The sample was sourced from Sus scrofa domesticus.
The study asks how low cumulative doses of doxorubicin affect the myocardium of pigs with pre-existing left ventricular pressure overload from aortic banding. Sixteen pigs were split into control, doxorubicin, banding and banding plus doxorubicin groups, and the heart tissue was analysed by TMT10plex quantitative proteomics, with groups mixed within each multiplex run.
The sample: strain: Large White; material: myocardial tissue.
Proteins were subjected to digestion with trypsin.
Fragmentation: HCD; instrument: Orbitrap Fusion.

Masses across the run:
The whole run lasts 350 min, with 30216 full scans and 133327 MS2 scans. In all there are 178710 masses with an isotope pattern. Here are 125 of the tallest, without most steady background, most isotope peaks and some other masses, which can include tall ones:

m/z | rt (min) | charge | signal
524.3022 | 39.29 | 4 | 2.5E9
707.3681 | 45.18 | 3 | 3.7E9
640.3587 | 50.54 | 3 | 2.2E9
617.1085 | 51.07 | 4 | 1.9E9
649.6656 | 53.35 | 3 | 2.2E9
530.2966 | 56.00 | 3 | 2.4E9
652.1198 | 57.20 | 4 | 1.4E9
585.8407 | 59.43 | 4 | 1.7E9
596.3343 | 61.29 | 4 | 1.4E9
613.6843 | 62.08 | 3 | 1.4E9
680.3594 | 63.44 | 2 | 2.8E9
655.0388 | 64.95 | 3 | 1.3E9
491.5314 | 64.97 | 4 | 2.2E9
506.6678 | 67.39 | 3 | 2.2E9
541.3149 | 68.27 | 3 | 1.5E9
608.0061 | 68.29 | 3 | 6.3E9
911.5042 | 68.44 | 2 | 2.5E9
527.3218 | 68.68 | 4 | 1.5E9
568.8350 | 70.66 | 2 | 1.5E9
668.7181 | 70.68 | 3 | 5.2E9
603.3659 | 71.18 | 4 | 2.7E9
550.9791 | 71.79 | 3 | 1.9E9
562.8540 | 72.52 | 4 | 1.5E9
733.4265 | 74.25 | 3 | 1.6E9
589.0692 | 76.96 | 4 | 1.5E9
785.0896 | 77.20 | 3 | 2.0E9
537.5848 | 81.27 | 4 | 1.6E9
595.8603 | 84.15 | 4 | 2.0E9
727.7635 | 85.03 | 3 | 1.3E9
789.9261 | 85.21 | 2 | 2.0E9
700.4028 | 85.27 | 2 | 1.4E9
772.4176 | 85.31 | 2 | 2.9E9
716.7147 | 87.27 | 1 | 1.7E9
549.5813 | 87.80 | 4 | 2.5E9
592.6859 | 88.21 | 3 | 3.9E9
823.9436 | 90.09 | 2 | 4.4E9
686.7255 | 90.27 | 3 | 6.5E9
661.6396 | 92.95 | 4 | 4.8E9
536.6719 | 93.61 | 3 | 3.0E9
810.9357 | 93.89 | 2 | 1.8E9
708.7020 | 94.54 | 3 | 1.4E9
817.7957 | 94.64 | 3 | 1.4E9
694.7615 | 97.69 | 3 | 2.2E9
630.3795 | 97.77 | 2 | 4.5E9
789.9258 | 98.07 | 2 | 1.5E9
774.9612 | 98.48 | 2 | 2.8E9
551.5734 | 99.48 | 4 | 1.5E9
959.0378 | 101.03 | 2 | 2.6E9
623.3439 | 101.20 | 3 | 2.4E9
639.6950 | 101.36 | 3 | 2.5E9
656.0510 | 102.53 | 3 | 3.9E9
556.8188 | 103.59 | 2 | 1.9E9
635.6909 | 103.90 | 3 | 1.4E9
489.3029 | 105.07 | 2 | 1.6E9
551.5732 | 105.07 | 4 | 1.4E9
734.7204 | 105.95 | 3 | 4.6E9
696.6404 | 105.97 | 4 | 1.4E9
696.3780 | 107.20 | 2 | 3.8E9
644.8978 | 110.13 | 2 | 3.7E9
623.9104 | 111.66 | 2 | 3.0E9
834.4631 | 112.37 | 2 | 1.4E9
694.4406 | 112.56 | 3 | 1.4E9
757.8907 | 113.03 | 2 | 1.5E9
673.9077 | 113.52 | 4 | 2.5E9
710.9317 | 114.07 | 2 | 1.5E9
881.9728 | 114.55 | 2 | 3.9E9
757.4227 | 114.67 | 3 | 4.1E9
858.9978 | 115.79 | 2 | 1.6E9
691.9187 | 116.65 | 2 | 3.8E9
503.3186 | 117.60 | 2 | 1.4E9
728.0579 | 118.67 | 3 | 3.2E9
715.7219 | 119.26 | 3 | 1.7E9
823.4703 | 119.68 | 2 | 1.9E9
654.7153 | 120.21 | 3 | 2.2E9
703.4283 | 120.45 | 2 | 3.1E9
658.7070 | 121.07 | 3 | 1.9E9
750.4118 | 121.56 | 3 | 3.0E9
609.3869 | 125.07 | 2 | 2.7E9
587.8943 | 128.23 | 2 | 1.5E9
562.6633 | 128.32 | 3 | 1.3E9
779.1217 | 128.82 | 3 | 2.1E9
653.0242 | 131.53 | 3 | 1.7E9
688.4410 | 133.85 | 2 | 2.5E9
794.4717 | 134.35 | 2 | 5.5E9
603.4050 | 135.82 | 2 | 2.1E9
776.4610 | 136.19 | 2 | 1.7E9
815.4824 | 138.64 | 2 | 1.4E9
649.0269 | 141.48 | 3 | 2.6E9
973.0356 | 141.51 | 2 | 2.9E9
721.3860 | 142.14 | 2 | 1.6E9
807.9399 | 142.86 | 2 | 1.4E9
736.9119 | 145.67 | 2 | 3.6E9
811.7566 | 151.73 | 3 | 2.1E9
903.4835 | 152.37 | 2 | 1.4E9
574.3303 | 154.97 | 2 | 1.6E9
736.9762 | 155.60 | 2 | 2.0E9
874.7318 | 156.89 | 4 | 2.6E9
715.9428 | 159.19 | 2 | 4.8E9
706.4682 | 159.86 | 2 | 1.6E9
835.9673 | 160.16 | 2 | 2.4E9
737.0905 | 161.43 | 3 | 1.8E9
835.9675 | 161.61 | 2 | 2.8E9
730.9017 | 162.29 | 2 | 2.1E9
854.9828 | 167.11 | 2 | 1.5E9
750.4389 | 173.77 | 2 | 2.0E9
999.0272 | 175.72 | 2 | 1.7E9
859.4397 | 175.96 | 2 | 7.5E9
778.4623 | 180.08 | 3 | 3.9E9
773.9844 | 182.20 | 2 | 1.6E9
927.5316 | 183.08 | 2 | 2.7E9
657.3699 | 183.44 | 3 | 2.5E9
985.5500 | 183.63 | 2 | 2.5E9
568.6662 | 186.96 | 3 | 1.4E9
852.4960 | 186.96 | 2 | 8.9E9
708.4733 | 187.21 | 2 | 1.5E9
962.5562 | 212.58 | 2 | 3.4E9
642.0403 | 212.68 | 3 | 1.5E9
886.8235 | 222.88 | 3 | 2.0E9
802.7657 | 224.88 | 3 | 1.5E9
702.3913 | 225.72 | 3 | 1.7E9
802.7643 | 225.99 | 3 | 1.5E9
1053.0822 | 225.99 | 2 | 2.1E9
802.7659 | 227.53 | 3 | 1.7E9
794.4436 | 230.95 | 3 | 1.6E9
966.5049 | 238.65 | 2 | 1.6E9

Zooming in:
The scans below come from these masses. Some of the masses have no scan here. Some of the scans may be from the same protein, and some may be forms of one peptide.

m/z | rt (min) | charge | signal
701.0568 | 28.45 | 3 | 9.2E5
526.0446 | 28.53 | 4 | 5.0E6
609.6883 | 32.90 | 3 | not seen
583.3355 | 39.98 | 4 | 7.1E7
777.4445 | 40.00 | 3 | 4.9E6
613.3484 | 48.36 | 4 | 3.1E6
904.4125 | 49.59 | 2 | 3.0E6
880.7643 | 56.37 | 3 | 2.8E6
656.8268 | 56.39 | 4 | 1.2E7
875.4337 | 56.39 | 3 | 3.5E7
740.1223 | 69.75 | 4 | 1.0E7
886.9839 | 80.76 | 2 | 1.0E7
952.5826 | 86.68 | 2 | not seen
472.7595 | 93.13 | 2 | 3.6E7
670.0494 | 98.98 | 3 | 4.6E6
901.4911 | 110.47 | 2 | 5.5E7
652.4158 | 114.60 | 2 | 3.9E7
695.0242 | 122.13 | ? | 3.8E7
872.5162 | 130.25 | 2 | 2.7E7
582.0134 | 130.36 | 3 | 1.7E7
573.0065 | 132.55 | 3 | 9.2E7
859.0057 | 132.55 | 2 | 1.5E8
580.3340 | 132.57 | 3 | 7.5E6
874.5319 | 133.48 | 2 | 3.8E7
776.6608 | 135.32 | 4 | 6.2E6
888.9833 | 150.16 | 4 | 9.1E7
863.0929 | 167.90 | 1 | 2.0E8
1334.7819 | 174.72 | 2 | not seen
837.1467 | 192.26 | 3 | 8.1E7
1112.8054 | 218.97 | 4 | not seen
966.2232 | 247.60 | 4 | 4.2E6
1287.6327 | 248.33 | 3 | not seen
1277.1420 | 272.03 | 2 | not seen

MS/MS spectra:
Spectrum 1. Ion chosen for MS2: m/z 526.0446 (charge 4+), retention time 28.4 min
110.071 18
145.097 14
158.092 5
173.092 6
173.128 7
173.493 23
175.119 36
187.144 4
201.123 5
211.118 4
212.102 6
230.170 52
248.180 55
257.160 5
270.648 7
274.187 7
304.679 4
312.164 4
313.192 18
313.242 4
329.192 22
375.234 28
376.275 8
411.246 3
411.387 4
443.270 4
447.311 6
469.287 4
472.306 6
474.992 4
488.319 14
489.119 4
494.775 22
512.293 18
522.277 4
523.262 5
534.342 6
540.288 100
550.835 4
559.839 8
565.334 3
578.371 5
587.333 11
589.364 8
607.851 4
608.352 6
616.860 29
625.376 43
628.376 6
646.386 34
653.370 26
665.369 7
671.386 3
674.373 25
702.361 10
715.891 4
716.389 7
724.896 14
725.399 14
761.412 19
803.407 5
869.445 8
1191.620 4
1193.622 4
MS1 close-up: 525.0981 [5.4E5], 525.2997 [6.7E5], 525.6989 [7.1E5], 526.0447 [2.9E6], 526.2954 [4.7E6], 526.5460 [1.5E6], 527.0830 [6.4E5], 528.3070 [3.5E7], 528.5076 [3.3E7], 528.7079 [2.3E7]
Call: TARPNITDNK[TMT6plex]DGTITVR
ID confidence: 0.99
Protein: Filamin-C isoform b (A0A480U5F8)
Fragment matches: a2 = 145.097, y1-17 = 158.092, b2 = 173.092, TV-28 internal = 173.128, y1 = 175.119, TV internal = 201.123, PN internal = 212.102, intact tag = 230.170, y2-17 = 257.160, b5^2 = 270.648, y2 = 274.187, b3-17 = 312.164, b3 = 329.192, y3 = 375.234, NK[TMT6plex] internal = 472.306, y4 = 488.319, a5 = 512.293, b5-18 = 522.277, b5-17 = 523.262, b5 = 540.288, y8-18^2 = 550.835, y8^2 = 559.839, DNK[TMT6plex] internal = 587.333, y5 = 589.364, y9-18^2 = 607.851, y9-17^2 = 608.352, y9^2 = 616.860, a6 = 625.376, y6-18 = 628.376, y6 = 646.386, b6 = 653.370, y10-18^2 = 665.369, y10^2 = 674.373, DNK[TMT6plex]D internal = 702.361, y11-18^2 = 715.891, y11-17^2 = 716.389, y11^2 = 724.896, y11^2 isotope = 725.399, y7 = 761.412, b8 = 869.445

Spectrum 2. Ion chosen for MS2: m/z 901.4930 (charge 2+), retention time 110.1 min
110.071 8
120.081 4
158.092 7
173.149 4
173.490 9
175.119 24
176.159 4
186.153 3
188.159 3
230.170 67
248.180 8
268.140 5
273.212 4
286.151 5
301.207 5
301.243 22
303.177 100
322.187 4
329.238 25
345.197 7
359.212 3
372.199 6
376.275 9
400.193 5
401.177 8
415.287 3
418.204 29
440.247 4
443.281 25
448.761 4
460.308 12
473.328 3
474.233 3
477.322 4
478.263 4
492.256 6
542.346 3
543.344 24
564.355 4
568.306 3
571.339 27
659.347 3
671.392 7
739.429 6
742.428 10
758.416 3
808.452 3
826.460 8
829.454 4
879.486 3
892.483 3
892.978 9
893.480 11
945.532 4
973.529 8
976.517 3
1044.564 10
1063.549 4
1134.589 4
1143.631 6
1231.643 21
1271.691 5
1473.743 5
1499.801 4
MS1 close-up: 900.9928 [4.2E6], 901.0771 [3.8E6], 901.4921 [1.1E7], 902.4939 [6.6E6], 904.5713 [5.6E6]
Call: [TMT6plex]-VNQPASFAVQLN[Deamidated]GAR
ID confidence: 0.99
Protein: Filamin-C isoform b (A0A480U5F8)
Fragment matches: imm F = 120.081, y1-17 = 158.092, y1 = 175.119, intact tag = 230.170, y3-17 = 286.151, a1 = 301.243, y3 = 303.177, b1 = 329.238, y4-18 = 400.193, y4-17 = 401.177, a2 = 415.287, y4 = 418.204, b2 = 443.281, PASFA internal = 474.233, a3 = 543.344, b3 = 571.339, y6 = 659.347, b5 = 739.429, y7 = 758.416, b6-18 = 808.452, b6 = 826.460, y8 = 829.454, p-18^2 = 892.483, p-17^2 = 892.978, p-17^2 isotope = 893.480, a7 = 945.532, b7 = 973.529, y9 = 976.517, b8 = 1044.564, y10 = 1063.549, y11 = 1134.589, b9 = 1143.631, y12 = 1231.643, b10 = 1271.691, y14 = 1473.743, b12 = 1499.801

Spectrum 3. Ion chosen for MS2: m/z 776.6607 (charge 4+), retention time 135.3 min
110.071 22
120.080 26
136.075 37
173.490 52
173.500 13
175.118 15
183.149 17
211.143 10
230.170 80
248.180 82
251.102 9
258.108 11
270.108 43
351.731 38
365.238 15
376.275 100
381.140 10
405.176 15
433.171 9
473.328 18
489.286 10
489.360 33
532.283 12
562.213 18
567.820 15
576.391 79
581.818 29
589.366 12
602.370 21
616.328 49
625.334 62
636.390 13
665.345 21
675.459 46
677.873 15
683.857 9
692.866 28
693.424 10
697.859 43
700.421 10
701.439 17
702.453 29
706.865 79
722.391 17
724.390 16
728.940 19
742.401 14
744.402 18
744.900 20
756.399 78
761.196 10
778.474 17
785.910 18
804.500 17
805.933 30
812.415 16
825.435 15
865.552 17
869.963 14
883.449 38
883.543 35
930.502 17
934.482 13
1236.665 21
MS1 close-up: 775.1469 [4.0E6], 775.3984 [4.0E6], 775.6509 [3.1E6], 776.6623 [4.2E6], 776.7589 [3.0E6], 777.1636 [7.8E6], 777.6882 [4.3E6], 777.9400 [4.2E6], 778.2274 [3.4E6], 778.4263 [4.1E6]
Call: [TMT6plex]-K[TMT6plex]DGSC[Carbamidomethyl]GVSYVVQEPGDYEVSIK[TMT6plex]
ID confidence: 0.99
Protein: Filamin-C isoform b (A0A480U5F8)
Fragment matches: imm Y = 136.075, intact tag = 230.170, SY internal = 251.102, QE internal = 258.108, PGD internal = 270.108, b2^2 = 351.731, y1 = 376.275, PGDY internal = 433.171, y2 = 489.360, b6^2 = 532.283, PGDYE internal = 562.213, y3 = 576.391, b7^2 = 581.818, b8-18^2 = 616.328, b8^2 = 625.334, y4 = 675.459, b9-18^2 = 697.859, b2 = 702.453, b9^2 = 706.865, b10^2 = 756.399, y5 = 804.500, b11^2 = 805.933, b12^2 = 869.963, b13^2 = 934.482, y9 = 1236.665

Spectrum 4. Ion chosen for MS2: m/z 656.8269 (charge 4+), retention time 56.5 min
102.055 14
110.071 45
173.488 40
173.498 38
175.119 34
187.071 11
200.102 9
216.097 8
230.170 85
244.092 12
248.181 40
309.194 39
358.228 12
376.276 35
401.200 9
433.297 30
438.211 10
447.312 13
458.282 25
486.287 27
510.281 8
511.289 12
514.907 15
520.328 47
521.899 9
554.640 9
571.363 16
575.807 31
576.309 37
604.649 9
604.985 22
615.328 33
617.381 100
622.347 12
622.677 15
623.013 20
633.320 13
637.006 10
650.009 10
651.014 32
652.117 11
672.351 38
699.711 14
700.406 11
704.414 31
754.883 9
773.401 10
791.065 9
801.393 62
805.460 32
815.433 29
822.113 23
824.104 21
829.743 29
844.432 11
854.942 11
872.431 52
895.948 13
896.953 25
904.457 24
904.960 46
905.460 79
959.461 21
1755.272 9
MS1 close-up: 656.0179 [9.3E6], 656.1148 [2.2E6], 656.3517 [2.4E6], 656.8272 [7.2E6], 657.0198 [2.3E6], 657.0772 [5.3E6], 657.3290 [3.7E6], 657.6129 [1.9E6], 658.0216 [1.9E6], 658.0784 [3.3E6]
Call: [TMT6plex]-QQEGEASSQDMTAQVTSPSGK[TMT6plex]
ID confidence: 0.99
Protein: Filamin-C isoform b (A0A480U5F8)
Fragment matches: imm E = 102.055, intact tag = 230.170, y4^2 = 309.194, b1 = 358.228, y1 = 376.276, y2 = 433.297, b2 = 486.287, y3 = 520.328, b3 = 615.328, y4 = 617.381, b4 = 672.351, y5 = 704.414, a5 = 773.401, b5 = 801.393, y6 = 805.460, a6 = 844.432, b6 = 872.431, b7 = 959.461

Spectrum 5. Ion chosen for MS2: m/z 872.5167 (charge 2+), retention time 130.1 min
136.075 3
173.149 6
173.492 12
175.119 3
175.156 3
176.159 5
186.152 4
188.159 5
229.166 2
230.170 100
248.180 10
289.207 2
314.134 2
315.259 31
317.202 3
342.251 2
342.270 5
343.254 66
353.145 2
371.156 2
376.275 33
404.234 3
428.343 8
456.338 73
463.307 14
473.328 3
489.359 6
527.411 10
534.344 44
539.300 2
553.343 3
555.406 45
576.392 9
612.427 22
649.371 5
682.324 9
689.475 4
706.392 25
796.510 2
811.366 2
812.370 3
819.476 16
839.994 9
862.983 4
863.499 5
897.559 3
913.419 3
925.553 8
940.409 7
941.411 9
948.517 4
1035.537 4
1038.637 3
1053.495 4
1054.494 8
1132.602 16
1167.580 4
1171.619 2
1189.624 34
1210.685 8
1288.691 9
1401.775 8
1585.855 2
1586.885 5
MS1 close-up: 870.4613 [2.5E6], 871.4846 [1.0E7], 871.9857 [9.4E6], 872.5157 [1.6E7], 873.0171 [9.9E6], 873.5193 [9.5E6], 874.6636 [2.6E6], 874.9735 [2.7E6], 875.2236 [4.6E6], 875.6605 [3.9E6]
Call: [TMT6plex]-ILVGPSEIGDASK[TMT6plex]
ID confidence: 0.99
Protein: Filamin-C isoform b (A0A480U5F8)
Fragment matches: intact tag = 230.170, PSE internal = 314.134, a1 = 315.259, b1 = 343.254, GPSE internal = 371.156, y1 = 376.275, a2 = 428.343, b2 = 456.338, y2 = 463.307, a3 = 527.411, y3 = 534.344, b3 = 555.406, b4 = 612.427, y4 = 649.371, y5 = 706.392, b6 = 796.510, y6 = 819.476, a7 = 897.559, b7 = 925.553, y7 = 948.517, b8 = 1038.637, y9 = 1132.602, y10-18 = 1171.619, y10 = 1189.624, b10 = 1210.685, y11 = 1288.691, y12 = 1401.775
Another precursor seems to contribute: [TMT6plex]-SSYDEEIISLK[TMT6plex]/2 at m/z 871.49, with b2 = 404.234, y2 = 489.359, y3 = 576.392, b4 = 682.324, y4 = 689.475, b5 = 811.366, b6 = 940.409, b7 = 1053.495

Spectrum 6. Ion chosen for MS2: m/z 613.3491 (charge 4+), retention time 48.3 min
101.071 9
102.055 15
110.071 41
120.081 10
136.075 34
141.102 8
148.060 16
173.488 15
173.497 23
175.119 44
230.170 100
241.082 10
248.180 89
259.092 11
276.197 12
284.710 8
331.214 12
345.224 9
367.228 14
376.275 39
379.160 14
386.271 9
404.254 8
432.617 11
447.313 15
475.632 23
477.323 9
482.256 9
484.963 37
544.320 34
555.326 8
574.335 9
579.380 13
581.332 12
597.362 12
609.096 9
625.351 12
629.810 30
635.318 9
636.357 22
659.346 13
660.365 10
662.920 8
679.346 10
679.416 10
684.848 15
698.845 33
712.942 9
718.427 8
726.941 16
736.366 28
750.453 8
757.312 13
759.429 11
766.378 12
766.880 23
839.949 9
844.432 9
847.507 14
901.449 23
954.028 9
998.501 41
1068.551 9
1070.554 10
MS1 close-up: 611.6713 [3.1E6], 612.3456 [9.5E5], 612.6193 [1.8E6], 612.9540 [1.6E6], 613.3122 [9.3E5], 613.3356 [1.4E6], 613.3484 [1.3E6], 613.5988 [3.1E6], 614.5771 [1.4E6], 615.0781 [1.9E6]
Call: [TMT6plex]-RPIPC[Carbamidomethyl]K[TMT6plex]LEPGGGADAQAVR
ID confidence: 0.99
Protein: Filamin-C isoform b (A0A480U5F8)
Fragment matches: imm Q = 101.071, imm E = 102.055, y1 = 175.119, intact tag = 230.170, y3 = 345.224, b1 = 386.271, b6^3 = 404.254, b8^3 = 484.963, y5 = 544.320, b11^3 = 555.326, b12^3 = 574.335, b3-17 = 579.380, b6-17^2 = 597.362, p-17^4 = 609.096, b14^3 = 636.357, y6 = 659.346, b8-17^2 = 718.427, b8^2 = 726.941, b18^3 = 759.429, y9 = 844.432, y10 = 901.449, b14^2 = 954.028, y11 = 998.501

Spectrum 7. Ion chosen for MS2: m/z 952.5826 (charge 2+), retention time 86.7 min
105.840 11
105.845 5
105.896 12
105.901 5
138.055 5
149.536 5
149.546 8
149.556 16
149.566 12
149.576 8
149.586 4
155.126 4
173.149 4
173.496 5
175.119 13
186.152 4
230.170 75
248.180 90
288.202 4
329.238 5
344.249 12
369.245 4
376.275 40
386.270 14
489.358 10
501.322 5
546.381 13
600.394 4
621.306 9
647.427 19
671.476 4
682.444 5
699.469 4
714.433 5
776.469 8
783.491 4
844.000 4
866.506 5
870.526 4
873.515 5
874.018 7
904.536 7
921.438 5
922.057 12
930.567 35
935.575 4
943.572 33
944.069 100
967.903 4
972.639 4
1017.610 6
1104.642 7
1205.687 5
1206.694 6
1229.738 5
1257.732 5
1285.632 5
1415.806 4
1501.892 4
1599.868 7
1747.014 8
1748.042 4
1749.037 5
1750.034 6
Call: [TMT6plex]-RLTVTSLQETGLK[TMT6plex]
ID confidence: 0.99
Protein: Filamin-C isoform b (A0A480U5F8)
Fragment matches: intact tag = 230.170, y1 = 376.275, b1 = 386.270, y2 = 489.358, y3 = 546.381, y4 = 647.427, a4 = 671.476, b4-17 = 682.444, b4 = 699.469, y5 = 776.469, b5-17 = 783.491, b6-17 = 870.526, y6 = 904.536, p-18^2 = 943.572, p-17^2 = 944.069, y7 = 1017.610, y8 = 1104.642, y9 = 1205.687, y9 isotope = 1206.694, a9 = 1229.738, b9 = 1257.732, b11 = 1415.806

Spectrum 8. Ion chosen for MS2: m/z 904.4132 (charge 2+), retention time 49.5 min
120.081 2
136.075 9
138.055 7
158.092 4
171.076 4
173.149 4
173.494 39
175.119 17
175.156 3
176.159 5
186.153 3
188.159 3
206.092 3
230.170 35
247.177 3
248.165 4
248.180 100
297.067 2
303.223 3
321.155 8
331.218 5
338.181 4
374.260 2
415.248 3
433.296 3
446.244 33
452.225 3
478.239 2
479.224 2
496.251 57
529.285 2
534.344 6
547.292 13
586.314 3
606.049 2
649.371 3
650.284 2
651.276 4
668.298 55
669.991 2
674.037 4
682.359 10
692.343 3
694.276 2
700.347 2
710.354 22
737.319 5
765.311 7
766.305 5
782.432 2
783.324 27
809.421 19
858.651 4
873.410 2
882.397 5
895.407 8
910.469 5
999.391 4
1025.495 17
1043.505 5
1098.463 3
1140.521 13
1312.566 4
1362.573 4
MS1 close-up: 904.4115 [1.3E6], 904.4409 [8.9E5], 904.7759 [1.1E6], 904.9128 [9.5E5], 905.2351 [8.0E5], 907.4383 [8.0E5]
Call: [TMT6plex]-TDTYVTDN[Deamidated]GDGTYR
ID confidence: 0.99
Protein: Filamin-C isoform b (A0A480U5F8)
Fragment matches: imm Y = 136.075, y1-17 = 158.092, y1 = 175.119, intact tag = 230.170, a1 = 303.223, y2-17 = 321.155, b1 = 331.218, y2 = 338.181, b2 = 446.244, y4-18 = 478.239, y4-17 = 479.224, y4 = 496.251, b3-18 = 529.285, b3 = 547.292, y6-18 = 650.284, y6-17 = 651.276, y6 = 668.298, a4 = 682.359, b4-18 = 692.343, b4 = 710.354, y7-18 = 765.311, y7-17 = 766.305, y7 = 783.324, b5 = 809.421, p-18^2 = 895.407, b6 = 910.469, y9 = 999.391, b7 = 1025.495, y10 = 1098.463, b8 = 1140.521, b10 = 1312.566, y12 = 1362.573

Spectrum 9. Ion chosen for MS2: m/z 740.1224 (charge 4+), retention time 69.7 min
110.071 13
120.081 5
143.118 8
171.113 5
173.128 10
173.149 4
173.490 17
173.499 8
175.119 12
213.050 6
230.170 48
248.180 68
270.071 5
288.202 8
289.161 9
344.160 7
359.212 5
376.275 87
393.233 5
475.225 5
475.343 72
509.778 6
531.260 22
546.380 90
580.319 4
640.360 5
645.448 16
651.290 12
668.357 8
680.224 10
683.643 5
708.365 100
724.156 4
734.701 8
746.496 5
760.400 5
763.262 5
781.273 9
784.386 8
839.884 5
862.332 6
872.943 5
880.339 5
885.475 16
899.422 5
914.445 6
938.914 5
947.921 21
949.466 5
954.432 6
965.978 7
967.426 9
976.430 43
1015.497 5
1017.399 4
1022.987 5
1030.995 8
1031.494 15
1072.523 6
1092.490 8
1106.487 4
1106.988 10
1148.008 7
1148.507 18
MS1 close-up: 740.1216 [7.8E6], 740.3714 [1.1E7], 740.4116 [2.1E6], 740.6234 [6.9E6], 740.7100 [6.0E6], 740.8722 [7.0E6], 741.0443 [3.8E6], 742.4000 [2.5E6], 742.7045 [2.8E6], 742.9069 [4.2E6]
Call: [TMT6plex]-DN[Ammonia-loss]GDGTHTVHYTPATDGPYTVAVK[TMT6plex]
ID confidence: 0.30
Protein: Filamin-C isoform b (A0A480U5F8), if the peptide is right
Fragment matches: imm H = 110.071, VA-28 internal = 143.118, VA internal = 171.113, intact tag = 230.170, N[Ammonia-loss]GD internal = 270.071, y1 = 376.275, y2 = 475.343, y3 = 546.380, y10^2 = 640.360, y4 = 645.448, b17^3 = 651.290, b18^3 = 683.643, y5 = 746.496, b14^2 = 839.884, b16-18^2 = 938.914, b16^2 = 947.921, b17-18^2 = 967.426, b17^2 = 976.430, b19^2 = 1106.487, b19^2 isotope = 1106.988, b20-18^2 = 1148.008, b20-17^2 = 1148.507

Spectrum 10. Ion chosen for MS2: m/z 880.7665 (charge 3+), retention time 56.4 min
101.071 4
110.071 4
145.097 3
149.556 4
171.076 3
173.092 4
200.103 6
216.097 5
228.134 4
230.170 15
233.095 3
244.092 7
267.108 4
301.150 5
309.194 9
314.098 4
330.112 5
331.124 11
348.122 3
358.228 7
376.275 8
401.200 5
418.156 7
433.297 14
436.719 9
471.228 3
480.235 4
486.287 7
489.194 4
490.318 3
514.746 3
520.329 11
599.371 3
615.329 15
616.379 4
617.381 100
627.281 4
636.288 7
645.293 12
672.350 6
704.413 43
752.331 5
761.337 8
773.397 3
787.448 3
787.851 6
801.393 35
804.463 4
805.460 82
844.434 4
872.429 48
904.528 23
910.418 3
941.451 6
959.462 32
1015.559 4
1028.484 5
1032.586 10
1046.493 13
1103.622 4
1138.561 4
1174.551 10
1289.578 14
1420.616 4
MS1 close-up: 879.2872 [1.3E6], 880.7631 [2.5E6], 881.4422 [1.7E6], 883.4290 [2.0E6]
Against scan 4, this peptide measures about 16.00 Da heavier. Recurring here: that scan's b7, y1, y2, y3, y4, y4^2, y5 and y6.
Call: [TMT6plex]-QQEGEASSQDM[Oxidation]TAQVTSPSGK[TMT6plex]
ID confidence: 0.99
Protein: Filamin-C isoform b (A0A480U5F8)
Fragment matches: imm Q = 101.071, TA-28 internal = 145.097, TA internal = 173.092, AQ internal = 200.103, SQ internal = 216.097, QV internal = 228.134, intact tag = 230.170, QD internal = 244.092, TAQ internal = 301.150, y4^2 = 309.194, SQD internal = 331.124, b1 = 358.228, y1 = 376.275, SSQD internal = 418.156, y2 = 433.297, b2 = 486.287, y3 = 520.329, y4-18 = 599.371, b3 = 615.329, y4 = 617.381, b4 = 672.350, y5 = 704.413, a5 = 773.397, y6-18 = 787.448, b5 = 801.393, y6 = 805.460, a6 = 844.434, b6 = 872.429, y7 = 904.528, b7-18 = 941.451, b7 = 959.462, y8-17 = 1015.559, b8-18 = 1028.484, y8 = 1032.586, b8 = 1046.493, y9 = 1103.622, b9 = 1174.551, b10 = 1289.578

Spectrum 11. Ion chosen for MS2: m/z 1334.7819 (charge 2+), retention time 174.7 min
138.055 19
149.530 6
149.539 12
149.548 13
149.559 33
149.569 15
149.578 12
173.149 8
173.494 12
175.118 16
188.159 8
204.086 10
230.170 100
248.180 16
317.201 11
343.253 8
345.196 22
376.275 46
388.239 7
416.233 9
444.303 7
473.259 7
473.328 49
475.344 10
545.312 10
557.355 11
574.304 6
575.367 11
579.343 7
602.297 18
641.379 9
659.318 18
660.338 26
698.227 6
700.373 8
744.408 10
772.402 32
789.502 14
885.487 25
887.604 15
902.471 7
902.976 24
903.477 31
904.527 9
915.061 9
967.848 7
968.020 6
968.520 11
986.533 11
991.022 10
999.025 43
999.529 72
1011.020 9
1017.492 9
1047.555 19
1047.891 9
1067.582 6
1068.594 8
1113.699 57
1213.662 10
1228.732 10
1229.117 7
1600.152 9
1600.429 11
Call: [TMT6plex]-DAGEGLLTVQILDPEGK[TMT6plex]PK[TMT6plex] via the M+1 peak
ID confidence: 0.99
Protein: Filamin-C isoform b (A0A480U5F8)
Fragment matches: intact tag = 230.170, a1 = 317.201, b1 = 345.196, y1 = 376.275, a2 = 388.239, b2 = 416.233, b3 = 473.259, y2 = 473.328, a4 = 574.304, b4 = 602.297, PEGK[TMT6plex] internal = 641.379, b5 = 659.318, a6 = 744.408, b6 = 772.402, b7 = 885.487, y4 = 887.604, b8-18 = 968.520, b8 = 986.533, b9-18 = 1067.582, b9-18 isotope = 1068.594, y6 = 1113.699, b10 = 1213.662, y7 = 1228.732

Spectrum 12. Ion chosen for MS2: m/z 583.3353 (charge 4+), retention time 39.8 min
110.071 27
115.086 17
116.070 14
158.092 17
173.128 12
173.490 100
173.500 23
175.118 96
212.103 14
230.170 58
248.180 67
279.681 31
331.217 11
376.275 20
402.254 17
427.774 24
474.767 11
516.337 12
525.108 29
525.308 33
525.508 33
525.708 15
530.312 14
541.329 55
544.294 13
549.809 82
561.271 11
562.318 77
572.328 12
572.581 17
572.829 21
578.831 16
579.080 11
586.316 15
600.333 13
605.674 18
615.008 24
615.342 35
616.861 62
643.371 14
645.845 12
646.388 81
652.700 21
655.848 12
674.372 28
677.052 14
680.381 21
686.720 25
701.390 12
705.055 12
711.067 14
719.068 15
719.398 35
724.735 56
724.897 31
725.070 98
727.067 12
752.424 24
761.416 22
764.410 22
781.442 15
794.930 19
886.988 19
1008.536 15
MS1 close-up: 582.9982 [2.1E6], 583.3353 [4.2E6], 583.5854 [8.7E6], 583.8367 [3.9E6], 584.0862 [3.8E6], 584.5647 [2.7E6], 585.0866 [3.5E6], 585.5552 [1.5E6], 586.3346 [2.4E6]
Relative to scan 1, this peptide measures about 229.16 Da heavier. Shared peaks include that scan's y1, y6, y7, y9^2, y10^2 and y11^2. Shifted by that mass: scan 1's b2 to 402.254.
Call: [TMT6plex]-TARPNITDNK[TMT6plex]DGTITVR
ID confidence: 0.99
Protein: Filamin-C isoform b (A0A480U5F8)
Fragment matches: y1-17 = 158.092, y1 = 175.118, PN internal = 212.103, intact tag = 230.170, b3^2 = 279.681, b1 = 331.217, b2 = 402.254, K[TMT6plex]DG internal = 530.312, b3-17 = 541.329, b8^2 = 549.809, b11^3 = 562.318, p-18^4 = 578.831, p-17^4 = 579.080, b13^3 = 615.008, b13^3 isotope = 615.342, y9^2 = 616.861, y6 = 646.388, b14^3 = 652.700, y10^2 = 674.372, y11^2 = 724.897, b5-17 = 752.424, y7 = 761.416, y12^2 = 781.442, y14^2 = 886.988

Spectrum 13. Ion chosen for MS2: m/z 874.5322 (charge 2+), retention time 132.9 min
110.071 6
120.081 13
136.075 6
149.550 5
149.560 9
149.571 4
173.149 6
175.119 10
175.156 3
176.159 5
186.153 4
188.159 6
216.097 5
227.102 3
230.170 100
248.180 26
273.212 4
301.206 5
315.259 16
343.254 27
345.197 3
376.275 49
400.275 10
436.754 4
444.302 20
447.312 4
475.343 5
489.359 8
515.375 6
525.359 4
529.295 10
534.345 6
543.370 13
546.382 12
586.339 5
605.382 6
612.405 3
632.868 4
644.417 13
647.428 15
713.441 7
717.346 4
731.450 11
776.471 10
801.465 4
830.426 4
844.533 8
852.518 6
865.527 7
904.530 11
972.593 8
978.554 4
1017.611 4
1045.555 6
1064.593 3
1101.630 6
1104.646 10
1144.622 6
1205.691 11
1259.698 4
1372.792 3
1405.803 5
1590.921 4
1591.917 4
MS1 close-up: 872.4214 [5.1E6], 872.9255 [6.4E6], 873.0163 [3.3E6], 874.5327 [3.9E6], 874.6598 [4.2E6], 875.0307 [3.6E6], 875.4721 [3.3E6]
Relative to scan 7, the neutral mass is about 156.10 Da lighter. Shared peaks include that scan's y2, y3, y4, y5, y6, y7, y8 and y9. Moved by the same mass: that scan's b4 to 543.370 (b3 here), b9 to 1101.630 (b8 here), b11 to 1259.698 (b10 here).
Call: [TMT6plex]-LTVTSLQETGLK[TMT6plex]
ID confidence: 0.99
Protein: Filamin-C isoform b (A0A480U5F8)
Fragment matches: intact tag = 230.170, a1 = 315.259, b1 = 343.254, y1 = 376.275, b2 = 444.302, y2 = 489.359, a3 = 515.375, b3-18 = 525.359, b3 = 543.370, y3 = 546.382, b4 = 644.417, y4 = 647.428, b5-18 = 713.441, b5 = 731.450, y5 = 776.471, b6 = 844.533, p-18^2 = 865.527, y6 = 904.530, b7 = 972.593, y7 = 1017.611, b8 = 1101.630, y8 = 1104.646, y9 = 1205.691, b10 = 1259.698, b11 = 1372.792, y11 = 1405.803

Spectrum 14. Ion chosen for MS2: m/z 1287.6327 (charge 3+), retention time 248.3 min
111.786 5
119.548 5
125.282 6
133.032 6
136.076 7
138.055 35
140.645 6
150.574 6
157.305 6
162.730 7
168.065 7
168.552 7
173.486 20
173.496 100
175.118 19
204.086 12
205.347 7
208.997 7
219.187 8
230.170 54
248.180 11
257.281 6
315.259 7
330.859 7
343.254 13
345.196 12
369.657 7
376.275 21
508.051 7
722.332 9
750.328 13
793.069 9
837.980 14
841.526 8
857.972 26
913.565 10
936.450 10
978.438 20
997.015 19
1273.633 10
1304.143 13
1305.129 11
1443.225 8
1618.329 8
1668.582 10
Call: [TMT6plex]-DGSC[Carbamidomethyl]TVEYIPFTPGDYDVNITFGGRPIPGSPFR
ID confidence: 0.60
Protein: Filamin-C isoform b (A0A480U5F8), if the peptide is right
Fragment matches: imm Y = 136.076, y1 = 175.118, intact tag = 230.170, b1 = 345.196, a5 = 722.332, b5 = 750.328, y16^2 = 857.972, b7 = 978.438, y18^2 = 997.015, y24^2 = 1304.143

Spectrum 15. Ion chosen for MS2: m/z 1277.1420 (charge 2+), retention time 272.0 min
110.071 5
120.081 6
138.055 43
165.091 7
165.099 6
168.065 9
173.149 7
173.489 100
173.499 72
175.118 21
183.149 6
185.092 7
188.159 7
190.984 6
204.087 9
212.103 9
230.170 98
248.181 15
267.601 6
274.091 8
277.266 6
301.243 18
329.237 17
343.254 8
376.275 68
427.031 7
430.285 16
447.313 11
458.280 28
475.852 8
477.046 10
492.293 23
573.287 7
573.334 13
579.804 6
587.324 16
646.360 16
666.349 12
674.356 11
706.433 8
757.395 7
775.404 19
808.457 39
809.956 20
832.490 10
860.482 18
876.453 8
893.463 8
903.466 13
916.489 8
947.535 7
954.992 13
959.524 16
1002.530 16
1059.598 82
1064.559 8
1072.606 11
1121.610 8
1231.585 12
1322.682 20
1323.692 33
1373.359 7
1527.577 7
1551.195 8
Call: [TMT6plex]-VEESTQVGGDPFPAVFGDFLGR
ID confidence: 0.90
Protein: Filamin-C isoform b (A0A480U5F8)
Fragment matches: imm F = 120.081, y1 = 175.118, intact tag = 230.170, a1 = 301.243, b1 = 329.237, a2 = 430.285, b2 = 458.280, y4 = 492.293, b3 = 587.324, a4 = 646.360, b4 = 674.356, b5-18 = 757.395, b5 = 775.404, b6 = 903.466, b7 = 1002.530, y12 = 1322.682

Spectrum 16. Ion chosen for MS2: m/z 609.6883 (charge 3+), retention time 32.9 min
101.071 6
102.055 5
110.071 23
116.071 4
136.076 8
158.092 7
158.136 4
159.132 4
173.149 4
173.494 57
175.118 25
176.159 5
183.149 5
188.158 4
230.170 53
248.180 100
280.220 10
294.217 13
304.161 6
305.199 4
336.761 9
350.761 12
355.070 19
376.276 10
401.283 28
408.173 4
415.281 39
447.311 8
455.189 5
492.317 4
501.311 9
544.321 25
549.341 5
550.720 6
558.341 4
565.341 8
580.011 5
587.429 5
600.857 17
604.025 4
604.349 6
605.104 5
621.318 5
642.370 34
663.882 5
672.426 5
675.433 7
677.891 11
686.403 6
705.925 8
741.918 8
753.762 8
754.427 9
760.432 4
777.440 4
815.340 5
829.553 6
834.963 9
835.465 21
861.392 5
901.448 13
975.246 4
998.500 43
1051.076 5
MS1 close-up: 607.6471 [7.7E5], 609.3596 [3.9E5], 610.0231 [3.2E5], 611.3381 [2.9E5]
Relative to scan 6, this peptide measures about 623.32 Da lighter. Recurring here: that scan's y1, y5, y10 and y11. Moved by the same mass, divided by the ion's charge: that scan's b8^2 to 415.281 (b3^2 here), b14^2 to 642.370 (b9^2 here).
Call: [TMT6plex]-K[TMT6plex]LEPGGGADAQAVR
ID confidence: 0.99
Protein: Filamin-C isoform b (A0A480U5F8)
Fragment matches: imm Q = 101.071, imm E = 102.055, y1-17 = 158.092, y1 = 175.118, intact tag = 230.170, b1^2 = 294.217, b2^2 = 350.761, b3^2 = 415.281, PGGGAD internal = 455.189, b5^2 = 492.317, y5 = 544.321, b7^2 = 549.341, b1 = 587.429, b9^2 = 642.370, b10^2 = 677.891, b11^2 = 741.918, b12^2 = 777.440, b3 = 829.553, y10 = 901.448, y11 = 998.500

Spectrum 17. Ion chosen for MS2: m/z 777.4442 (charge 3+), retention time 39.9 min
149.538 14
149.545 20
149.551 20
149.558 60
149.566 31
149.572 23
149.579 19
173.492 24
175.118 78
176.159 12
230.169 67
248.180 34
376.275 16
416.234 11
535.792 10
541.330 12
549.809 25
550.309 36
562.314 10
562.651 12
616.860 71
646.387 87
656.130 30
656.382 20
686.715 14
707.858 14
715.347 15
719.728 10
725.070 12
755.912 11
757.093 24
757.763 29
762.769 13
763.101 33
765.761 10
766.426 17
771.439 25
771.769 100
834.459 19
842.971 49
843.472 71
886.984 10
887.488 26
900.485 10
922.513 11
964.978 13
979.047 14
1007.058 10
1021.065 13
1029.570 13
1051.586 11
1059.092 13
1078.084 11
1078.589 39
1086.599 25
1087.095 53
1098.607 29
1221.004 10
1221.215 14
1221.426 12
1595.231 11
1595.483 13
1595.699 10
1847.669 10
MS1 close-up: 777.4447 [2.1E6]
Same neutral mass as scan 12, at another charge and at about the same time. Shared peaks include scan 12's b8^2, y1, y6, y9^2 and y14^2.
Call: [TMT6plex]-TARPNITDNK[TMT6plex]DGTITVR
ID confidence: 0.90
Protein: Filamin-C isoform b (A0A480U5F8)
Fragment matches: y1 = 175.118, intact tag = 230.169, b3-17 = 541.330, b8^2 = 549.809, y9^2 = 616.860, y6 = 646.387, p-18^3 = 771.439, p-17^3 = 771.769, b11-17^2 = 834.459, b11^2 = 842.971, b11^2 isotope = 843.472, y14^2 = 886.984, b8 = 1098.607

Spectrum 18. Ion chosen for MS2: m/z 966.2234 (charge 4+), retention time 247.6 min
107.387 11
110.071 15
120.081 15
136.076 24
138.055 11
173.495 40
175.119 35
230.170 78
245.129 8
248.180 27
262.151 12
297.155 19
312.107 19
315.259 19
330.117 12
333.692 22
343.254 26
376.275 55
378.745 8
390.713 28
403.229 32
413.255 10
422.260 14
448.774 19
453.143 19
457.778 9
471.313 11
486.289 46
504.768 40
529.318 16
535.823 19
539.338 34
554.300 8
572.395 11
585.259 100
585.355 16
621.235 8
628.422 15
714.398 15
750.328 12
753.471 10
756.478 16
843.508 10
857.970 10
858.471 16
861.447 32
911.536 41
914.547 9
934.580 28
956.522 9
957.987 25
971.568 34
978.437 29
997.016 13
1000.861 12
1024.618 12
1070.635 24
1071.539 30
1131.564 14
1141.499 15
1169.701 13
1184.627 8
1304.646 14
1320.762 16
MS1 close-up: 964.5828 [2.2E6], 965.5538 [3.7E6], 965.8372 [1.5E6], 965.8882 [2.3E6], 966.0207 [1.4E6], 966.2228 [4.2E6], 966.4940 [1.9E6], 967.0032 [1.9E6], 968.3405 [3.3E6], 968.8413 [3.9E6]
Call: [TMT6plex]-DGSC[Carbamidomethyl]TVEYIPFTPGDYDVNITFGGRPIPGSPFR via the M+1 peak
ID confidence: 0.90
Protein: Filamin-C isoform b (A0A480U5F8)
Fragment matches: imm F = 120.081, imm Y = 136.076, y1 = 175.119, intact tag = 230.170, y4-17^2 = 245.129, b5 = 750.328, y16^2 = 857.970, y16^2 isotope = 858.471, b7 = 978.437, y18^2 = 997.016, y29^3 = 1071.539, y21^2 = 1131.564, b8 = 1141.499

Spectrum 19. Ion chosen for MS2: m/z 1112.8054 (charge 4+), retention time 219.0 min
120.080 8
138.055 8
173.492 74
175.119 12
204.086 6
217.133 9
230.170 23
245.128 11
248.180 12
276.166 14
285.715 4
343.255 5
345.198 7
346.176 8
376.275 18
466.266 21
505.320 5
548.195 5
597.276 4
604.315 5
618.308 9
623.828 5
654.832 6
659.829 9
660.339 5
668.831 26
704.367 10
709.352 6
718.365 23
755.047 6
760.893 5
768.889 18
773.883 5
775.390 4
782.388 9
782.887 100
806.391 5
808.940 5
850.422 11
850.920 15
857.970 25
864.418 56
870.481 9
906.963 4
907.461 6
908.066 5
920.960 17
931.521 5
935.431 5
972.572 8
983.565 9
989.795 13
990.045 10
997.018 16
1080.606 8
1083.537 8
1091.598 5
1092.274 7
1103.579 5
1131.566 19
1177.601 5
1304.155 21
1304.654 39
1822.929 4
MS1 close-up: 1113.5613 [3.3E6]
Call: [TMT6plex]-DNK[TMT6plex]DGSC[Carbamidomethyl]TVEYIPFTPGDYDVNITFGGRPIPGSPFR via the M+1 peak
ID confidence: 0.90
Protein: Filamin-C isoform b (A0A480U5F8)
Fragment matches: imm F = 120.080, y1 = 175.119, intact tag = 230.170, y4-17^2 = 245.128, b1 = 345.198, PFT internal = 346.176, b4^2 = 466.266, PGDYD internal = 548.195, b7^2 = 618.308, b8-18^2 = 659.829, y6 = 660.339, b8^2 = 668.831, b9^2 = 718.365, b10-18^2 = 773.883, b10^2 = 782.887, y16^2 = 857.970, b11^2 = 864.418, y8 = 870.481, y25^3 = 907.461, b12^2 = 920.960, b4 = 931.521, y18^2 = 997.018, y21^2 = 1131.566, y24^2 = 1304.155, y24^2 isotope = 1304.654

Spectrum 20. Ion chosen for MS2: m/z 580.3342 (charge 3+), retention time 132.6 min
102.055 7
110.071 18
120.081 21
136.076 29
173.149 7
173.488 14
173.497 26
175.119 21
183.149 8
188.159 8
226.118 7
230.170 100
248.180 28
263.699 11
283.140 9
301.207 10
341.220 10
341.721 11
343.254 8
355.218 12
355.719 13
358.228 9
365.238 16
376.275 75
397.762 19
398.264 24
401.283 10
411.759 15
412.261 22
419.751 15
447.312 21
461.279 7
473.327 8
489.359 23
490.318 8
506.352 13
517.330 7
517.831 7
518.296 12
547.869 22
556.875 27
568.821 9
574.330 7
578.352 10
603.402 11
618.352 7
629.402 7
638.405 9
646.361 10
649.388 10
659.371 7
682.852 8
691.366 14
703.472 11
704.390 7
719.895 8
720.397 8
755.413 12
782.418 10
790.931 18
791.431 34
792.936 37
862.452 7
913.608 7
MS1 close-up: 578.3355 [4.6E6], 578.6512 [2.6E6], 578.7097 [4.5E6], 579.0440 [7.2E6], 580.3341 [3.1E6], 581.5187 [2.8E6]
Call: [TMT6plex]-AFGPGLEGGLVNK[TMT6plex], carrying a sodium ion in place of a proton (+21.982 Da) at an undetermined site
ID confidence: 0.40
Protein: Filamin-C isoform b (A0A480U5F8), if the peptide is right
Fragment matches: imm F = 120.081, intact tag = 230.170, b1 = 301.207, y1 = 376.275, y2 = 490.318, p-18^3 = 574.330, y11^2 = 646.361, b5 = 659.371, y12^2 = 719.895, y12^2 isotope = 720.397

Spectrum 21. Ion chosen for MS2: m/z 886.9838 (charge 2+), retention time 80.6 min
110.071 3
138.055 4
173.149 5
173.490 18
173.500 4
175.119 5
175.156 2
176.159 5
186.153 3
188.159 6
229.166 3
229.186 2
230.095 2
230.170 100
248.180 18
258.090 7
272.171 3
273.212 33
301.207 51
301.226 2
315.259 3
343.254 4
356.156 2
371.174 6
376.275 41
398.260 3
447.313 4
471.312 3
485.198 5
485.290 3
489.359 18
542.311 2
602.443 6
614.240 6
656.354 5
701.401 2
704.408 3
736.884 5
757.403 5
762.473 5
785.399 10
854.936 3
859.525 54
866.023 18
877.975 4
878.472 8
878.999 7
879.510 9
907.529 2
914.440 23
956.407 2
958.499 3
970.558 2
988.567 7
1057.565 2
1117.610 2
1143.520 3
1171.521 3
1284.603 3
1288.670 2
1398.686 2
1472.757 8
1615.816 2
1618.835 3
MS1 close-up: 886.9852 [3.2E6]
Call: [TMT6plex]-APSGNEEPC[Carbamidomethyl]LLK[TMT6plex]
ID confidence: 0.99
Protein: Filamin-C isoform b (A0A480U5F8)
Fragment matches: PC[Carbamidomethyl]-28 internal = 230.095, intact tag = 230.170, PC[Carbamidomethyl] internal = 258.090, a1 = 273.212, b1 = 301.207, PSGN internal = 356.156, PC[Carbamidomethyl]L internal = 371.174, y1 = 376.275, b2 = 398.260, PSGNE internal = 485.198, b3 = 485.290, y2 = 489.359, b4 = 542.311, y3 = 602.443, PSGNEE internal = 614.240, b5 = 656.354, y11^2 = 736.884, a6 = 757.403, y4 = 762.473, b6 = 785.399, y5 = 859.525, p-18^2 = 877.975, p-17^2 = 878.472, b7 = 914.440, y6-18 = 970.558, y6 = 988.567, y7 = 1117.610, a9 = 1143.520, b9 = 1171.521, b10 = 1284.603, y9 = 1288.670, y11 = 1472.757

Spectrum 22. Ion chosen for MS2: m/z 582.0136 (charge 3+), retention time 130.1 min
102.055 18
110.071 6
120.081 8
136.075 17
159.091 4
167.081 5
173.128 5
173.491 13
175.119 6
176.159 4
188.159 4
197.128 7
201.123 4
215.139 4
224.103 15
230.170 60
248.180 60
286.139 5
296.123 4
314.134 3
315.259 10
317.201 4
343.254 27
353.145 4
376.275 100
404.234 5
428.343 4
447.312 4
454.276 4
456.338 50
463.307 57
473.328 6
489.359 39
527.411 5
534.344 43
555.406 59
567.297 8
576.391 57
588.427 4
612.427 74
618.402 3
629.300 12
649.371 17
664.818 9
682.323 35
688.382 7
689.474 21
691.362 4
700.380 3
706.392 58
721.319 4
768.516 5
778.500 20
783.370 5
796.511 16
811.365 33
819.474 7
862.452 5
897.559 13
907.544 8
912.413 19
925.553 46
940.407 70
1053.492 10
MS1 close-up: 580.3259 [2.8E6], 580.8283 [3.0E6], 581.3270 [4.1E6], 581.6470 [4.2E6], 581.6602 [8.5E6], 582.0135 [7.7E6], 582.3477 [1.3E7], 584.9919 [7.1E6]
The same neutral mass as scan 5, in a different charge state and at about the same time. Recurring here: that scan's b6, b7, y1, y2, y3, y4, y5 and y6.
Call: [TMT6plex]-ILVGPSEIGDASK[TMT6plex]
ID confidence: 0.99
Protein: Filamin-C isoform b (A0A480U5F8)
Fragment matches: imm E = 102.055, intact tag = 230.170, IGD internal = 286.139, PSE-18 internal = 296.123, PSE internal = 314.134, a1 = 315.259, b1 = 343.254, y1 = 376.275, a2 = 428.343, b2 = 456.338, y2 = 463.307, a3 = 527.411, y3 = 534.344, b3 = 555.406, b4 = 612.427, y4 = 649.371, y5-18 = 688.382, y5 = 706.392, a6 = 768.516, b6-18 = 778.500, b6 = 796.511, y6 = 819.474, a7 = 897.559, b7-18 = 907.544, b7 = 925.553
Another precursor seems to contribute: [TMT6plex]-SSYDEEIISLK[TMT6plex]/3 at m/z 581.33, with b2 = 404.234, y2 = 489.359, b3 = 567.297, y3 = 576.391, b4 = 682.323, y4 = 689.474, b5 = 811.365, b6 = 940.407, b7 = 1053.492

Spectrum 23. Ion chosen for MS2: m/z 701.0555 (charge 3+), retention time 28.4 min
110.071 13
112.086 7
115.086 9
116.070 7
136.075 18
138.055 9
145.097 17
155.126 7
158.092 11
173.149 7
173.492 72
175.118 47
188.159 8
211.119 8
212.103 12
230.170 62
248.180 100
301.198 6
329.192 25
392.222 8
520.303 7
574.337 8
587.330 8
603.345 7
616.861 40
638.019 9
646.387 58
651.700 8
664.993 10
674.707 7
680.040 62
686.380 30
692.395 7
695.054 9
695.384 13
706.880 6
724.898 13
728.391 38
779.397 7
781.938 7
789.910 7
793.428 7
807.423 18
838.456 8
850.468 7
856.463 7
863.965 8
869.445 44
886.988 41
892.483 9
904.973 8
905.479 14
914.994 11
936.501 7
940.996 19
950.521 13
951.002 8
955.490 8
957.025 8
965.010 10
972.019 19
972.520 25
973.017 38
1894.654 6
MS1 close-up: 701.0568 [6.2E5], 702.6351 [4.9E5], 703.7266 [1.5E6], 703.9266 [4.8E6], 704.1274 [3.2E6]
The same neutral mass as scan 1, at another charge and at about the same time. Shared peaks include scan 1's b3, b8, y1, y6, y9^2 and y11^2.
Call: TARPNITDNK[TMT6plex]DGTITVR
ID confidence: 0.99
Protein: Filamin-C isoform b (A0A480U5F8)
Fragment matches: imm R-17 = 112.086, a2 = 145.097, y1-17 = 158.092, y1 = 175.118, intact tag = 230.170, a3 = 301.198, b3 = 329.192, DNK[TMT6plex] internal = 587.330, y9^2 = 616.861, y6 = 646.387, p-18^3 = 695.054, p-17^3 = 695.384, y11^2 = 724.898, b11^2 = 728.391, b13^2 = 807.423, y13^2 = 838.456, b14^2 = 863.965, b8 = 869.445, y14^2 = 886.988, b15-18^2 = 905.479

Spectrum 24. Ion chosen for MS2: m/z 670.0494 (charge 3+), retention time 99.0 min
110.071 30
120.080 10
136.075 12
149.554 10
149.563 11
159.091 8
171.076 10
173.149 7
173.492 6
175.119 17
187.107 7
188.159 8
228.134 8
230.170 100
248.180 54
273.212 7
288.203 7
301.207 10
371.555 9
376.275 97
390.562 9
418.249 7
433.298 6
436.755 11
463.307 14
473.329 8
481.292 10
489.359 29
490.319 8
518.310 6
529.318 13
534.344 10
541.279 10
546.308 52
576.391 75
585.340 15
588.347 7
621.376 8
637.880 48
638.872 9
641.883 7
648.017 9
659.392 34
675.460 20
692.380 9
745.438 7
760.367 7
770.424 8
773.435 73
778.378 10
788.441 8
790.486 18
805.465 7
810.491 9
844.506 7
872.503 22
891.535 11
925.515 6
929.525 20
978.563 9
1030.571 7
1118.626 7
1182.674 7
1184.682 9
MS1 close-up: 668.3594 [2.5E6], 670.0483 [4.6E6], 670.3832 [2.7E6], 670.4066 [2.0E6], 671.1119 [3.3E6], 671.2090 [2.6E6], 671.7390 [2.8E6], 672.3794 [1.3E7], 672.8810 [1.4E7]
Call: [TMT6plex]-TSQLNVGTSTDVSLK[TMT6plex]
ID confidence: 0.99
Protein: Filamin-C isoform b (A0A480U5F8)
Fragment matches: VS internal = 187.107, LN internal = 228.134, intact tag = 230.170, y1 = 376.275, b2 = 418.249, y2 = 489.359, a3 = 518.310, b3 = 546.308, y3 = 576.391, b4 = 659.392, y4 = 675.460, a5 = 745.438, b5 = 773.435, y5 = 790.486, a6 = 844.506, b6 = 872.503, y6 = 891.535, b7 = 929.525, y7 = 978.563, b8 = 1030.571, y9-18 = 1118.626

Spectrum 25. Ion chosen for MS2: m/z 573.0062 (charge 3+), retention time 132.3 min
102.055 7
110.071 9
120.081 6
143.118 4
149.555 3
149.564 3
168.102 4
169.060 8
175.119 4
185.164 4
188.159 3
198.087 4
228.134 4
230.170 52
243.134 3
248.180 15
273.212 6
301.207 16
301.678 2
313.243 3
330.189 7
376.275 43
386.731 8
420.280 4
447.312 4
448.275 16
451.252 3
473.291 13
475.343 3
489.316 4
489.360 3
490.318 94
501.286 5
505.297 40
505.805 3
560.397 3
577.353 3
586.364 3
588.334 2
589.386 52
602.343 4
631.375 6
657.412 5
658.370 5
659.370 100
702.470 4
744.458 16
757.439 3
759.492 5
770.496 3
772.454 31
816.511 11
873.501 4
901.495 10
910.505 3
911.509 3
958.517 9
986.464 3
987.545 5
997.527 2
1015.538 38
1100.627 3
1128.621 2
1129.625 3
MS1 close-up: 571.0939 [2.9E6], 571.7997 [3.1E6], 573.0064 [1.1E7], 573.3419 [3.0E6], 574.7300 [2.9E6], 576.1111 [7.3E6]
Call: [TMT6plex]-AFGPGLEGGLVNK[TMT6plex]
ID confidence: 0.99
Protein: Filamin-C isoform b (A0A480U5F8)
Fragment matches: imm E = 102.055, imm F = 120.081, GGL internal = 228.134, intact tag = 230.170, LE internal = 243.134, a1 = 273.212, b1 = 301.207, y1 = 376.275, a2 = 420.280, b2 = 448.275, y2 = 490.318, b3 = 505.297, y3 = 589.386, b4 = 602.343, a5 = 631.375, b5 = 659.370, y4 = 702.470, a6 = 744.458, y5 = 759.492, b6 = 772.454, y6 = 816.511, a7 = 873.501, b7 = 901.495, b8 = 958.517, a9 = 987.545, b9-18 = 997.527, b9 = 1015.538, a10 = 1100.627, b10 = 1128.621, b10 isotope = 1129.625

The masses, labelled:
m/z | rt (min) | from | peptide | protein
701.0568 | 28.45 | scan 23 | TARPNITDNK[TMT6plex]DGTITVR | Filamin-C isoform b (A0A480U5F8)
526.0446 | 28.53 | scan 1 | TARPNITDNK[TMT6plex]DGTITVR | Filamin-C isoform b (A0A480U5F8)
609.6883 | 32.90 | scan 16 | [TMT6plex]-K[TMT6plex]LEPGGGADAQAVR | Filamin-C isoform b (A0A480U5F8)
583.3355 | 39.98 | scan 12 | [TMT6plex]-TARPNITDNK[TMT6plex]DGTITVR | Filamin-C isoform b (A0A480U5F8)
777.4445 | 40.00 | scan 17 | [TMT6plex]-TARPNITDNK[TMT6plex]DGTITVR | Filamin-C isoform b (A0A480U5F8)
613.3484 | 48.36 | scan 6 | [TMT6plex]-RPIPC[Carbamidomethyl]K[TMT6plex]LEPGGGADAQAVR | Filamin-C isoform b (A0A480U5F8)
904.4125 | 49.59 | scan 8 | [TMT6plex]-TDTYVTDN[Deamidated]GDGTYR | Filamin-C isoform b (A0A480U5F8)
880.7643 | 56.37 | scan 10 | [TMT6plex]-QQEGEASSQDM[Oxidation]TAQVTSPSGK[TMT6plex] | Filamin-C isoform b (A0A480U5F8)
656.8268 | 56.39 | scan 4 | [TMT6plex]-QQEGEASSQDMTAQVTSPSGK[TMT6plex] | Filamin-C isoform b (A0A480U5F8)
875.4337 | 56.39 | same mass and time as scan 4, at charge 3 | [TMT6plex]-QQEGEASSQDMTAQVTSPSGK[TMT6plex] | Filamin-C isoform b (A0A480U5F8)
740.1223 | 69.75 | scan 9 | [TMT6plex]-DN[Ammonia-loss]GDGTHTVHYTPATDGPYTVAVK[TMT6plex] (only a guess) | Filamin-C isoform b (A0A480U5F8), if the peptide is right
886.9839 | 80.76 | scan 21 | [TMT6plex]-APSGNEEPC[Carbamidomethyl]LLK[TMT6plex] | Filamin-C isoform b (A0A480U5F8)
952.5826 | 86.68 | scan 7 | [TMT6plex]-RLTVTSLQETGLK[TMT6plex] | Filamin-C isoform b (A0A480U5F8)
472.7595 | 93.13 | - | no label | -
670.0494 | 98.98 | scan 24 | [TMT6plex]-TSQLNVGTSTDVSLK[TMT6plex] | Filamin-C isoform b (A0A480U5F8)
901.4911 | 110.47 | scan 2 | [TMT6plex]-VNQPASFAVQLN[Deamidated]GAR | Filamin-C isoform b (A0A480U5F8)
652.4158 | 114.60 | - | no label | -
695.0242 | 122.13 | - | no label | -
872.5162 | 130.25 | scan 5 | [TMT6plex]-ILVGPSEIGDASK[TMT6plex] | Filamin-C isoform b (A0A480U5F8)
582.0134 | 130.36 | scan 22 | [TMT6plex]-ILVGPSEIGDASK[TMT6plex] | Filamin-C isoform b (A0A480U5F8)
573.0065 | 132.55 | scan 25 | [TMT6plex]-AFGPGLEGGLVNK[TMT6plex] | Filamin-C isoform b (A0A480U5F8)
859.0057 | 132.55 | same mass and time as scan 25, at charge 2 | [TMT6plex]-AFGPGLEGGLVNK[TMT6plex] | Filamin-C isoform b (A0A480U5F8)
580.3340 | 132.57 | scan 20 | [TMT6plex]-AFGPGLEGGLVNK[TMT6plex], carrying a sodium ion in place of a proton (+21.982 Da) at an undetermined site (only a guess) | Filamin-C isoform b (A0A480U5F8), if the peptide is right
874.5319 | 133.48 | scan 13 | [TMT6plex]-LTVTSLQETGLK[TMT6plex] | Filamin-C isoform b (A0A480U5F8)
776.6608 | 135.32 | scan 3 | [TMT6plex]-K[TMT6plex]DGSC[Carbamidomethyl]GVSYVVQEPGDYEVSIK[TMT6plex] | Filamin-C isoform b (A0A480U5F8)
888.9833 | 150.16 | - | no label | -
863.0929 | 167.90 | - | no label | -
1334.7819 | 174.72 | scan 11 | [TMT6plex]-DAGEGLLTVQILDPEGK[TMT6plex]PK[TMT6plex] via the M+1 peak | Filamin-C isoform b (A0A480U5F8)
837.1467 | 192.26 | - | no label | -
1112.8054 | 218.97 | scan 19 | [TMT6plex]-DNK[TMT6plex]DGSC[Carbamidomethyl]TVEYIPFTPGDYDVNITFGGRPIPGSPFR via the M+1 peak | Filamin-C isoform b (A0A480U5F8)
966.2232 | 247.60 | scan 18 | [TMT6plex]-DGSC[Carbamidomethyl]TVEYIPFTPGDYDVNITFGGRPIPGSPFR via the M+1 peak | Filamin-C isoform b (A0A480U5F8)
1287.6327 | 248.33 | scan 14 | [TMT6plex]-DGSC[Carbamidomethyl]TVEYIPFTPGDYDVNITFGGRPIPGSPFR (uncertain) | Filamin-C isoform b (A0A480U5F8), if the peptide is right
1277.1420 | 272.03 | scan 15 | [TMT6plex]-VEESTQVGGDPFPAVFGDFLGR | Filamin-C isoform b (A0A480U5F8)

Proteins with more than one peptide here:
- Scans 1, 2, 3, 4, 5, 6, 7, 8, 10, 11, 12, 13, 15, 16, 17, 18, 19, 21, 22, 23, 24 and 25: 17 peptides of Filamin-C isoform b (A0A480U5F8). These scans cover residues 1010-1028, 1301-1314, 1356-1368, 1400-1435, 1569-1587, 1777-1793, 1922-1936, 1951-1962, 1999-2011, 2175-2196, 2208-2228, 2333-2354 and 2378-2405 of its 2693 residues. Scans 9, 14 and 20 may belong here too.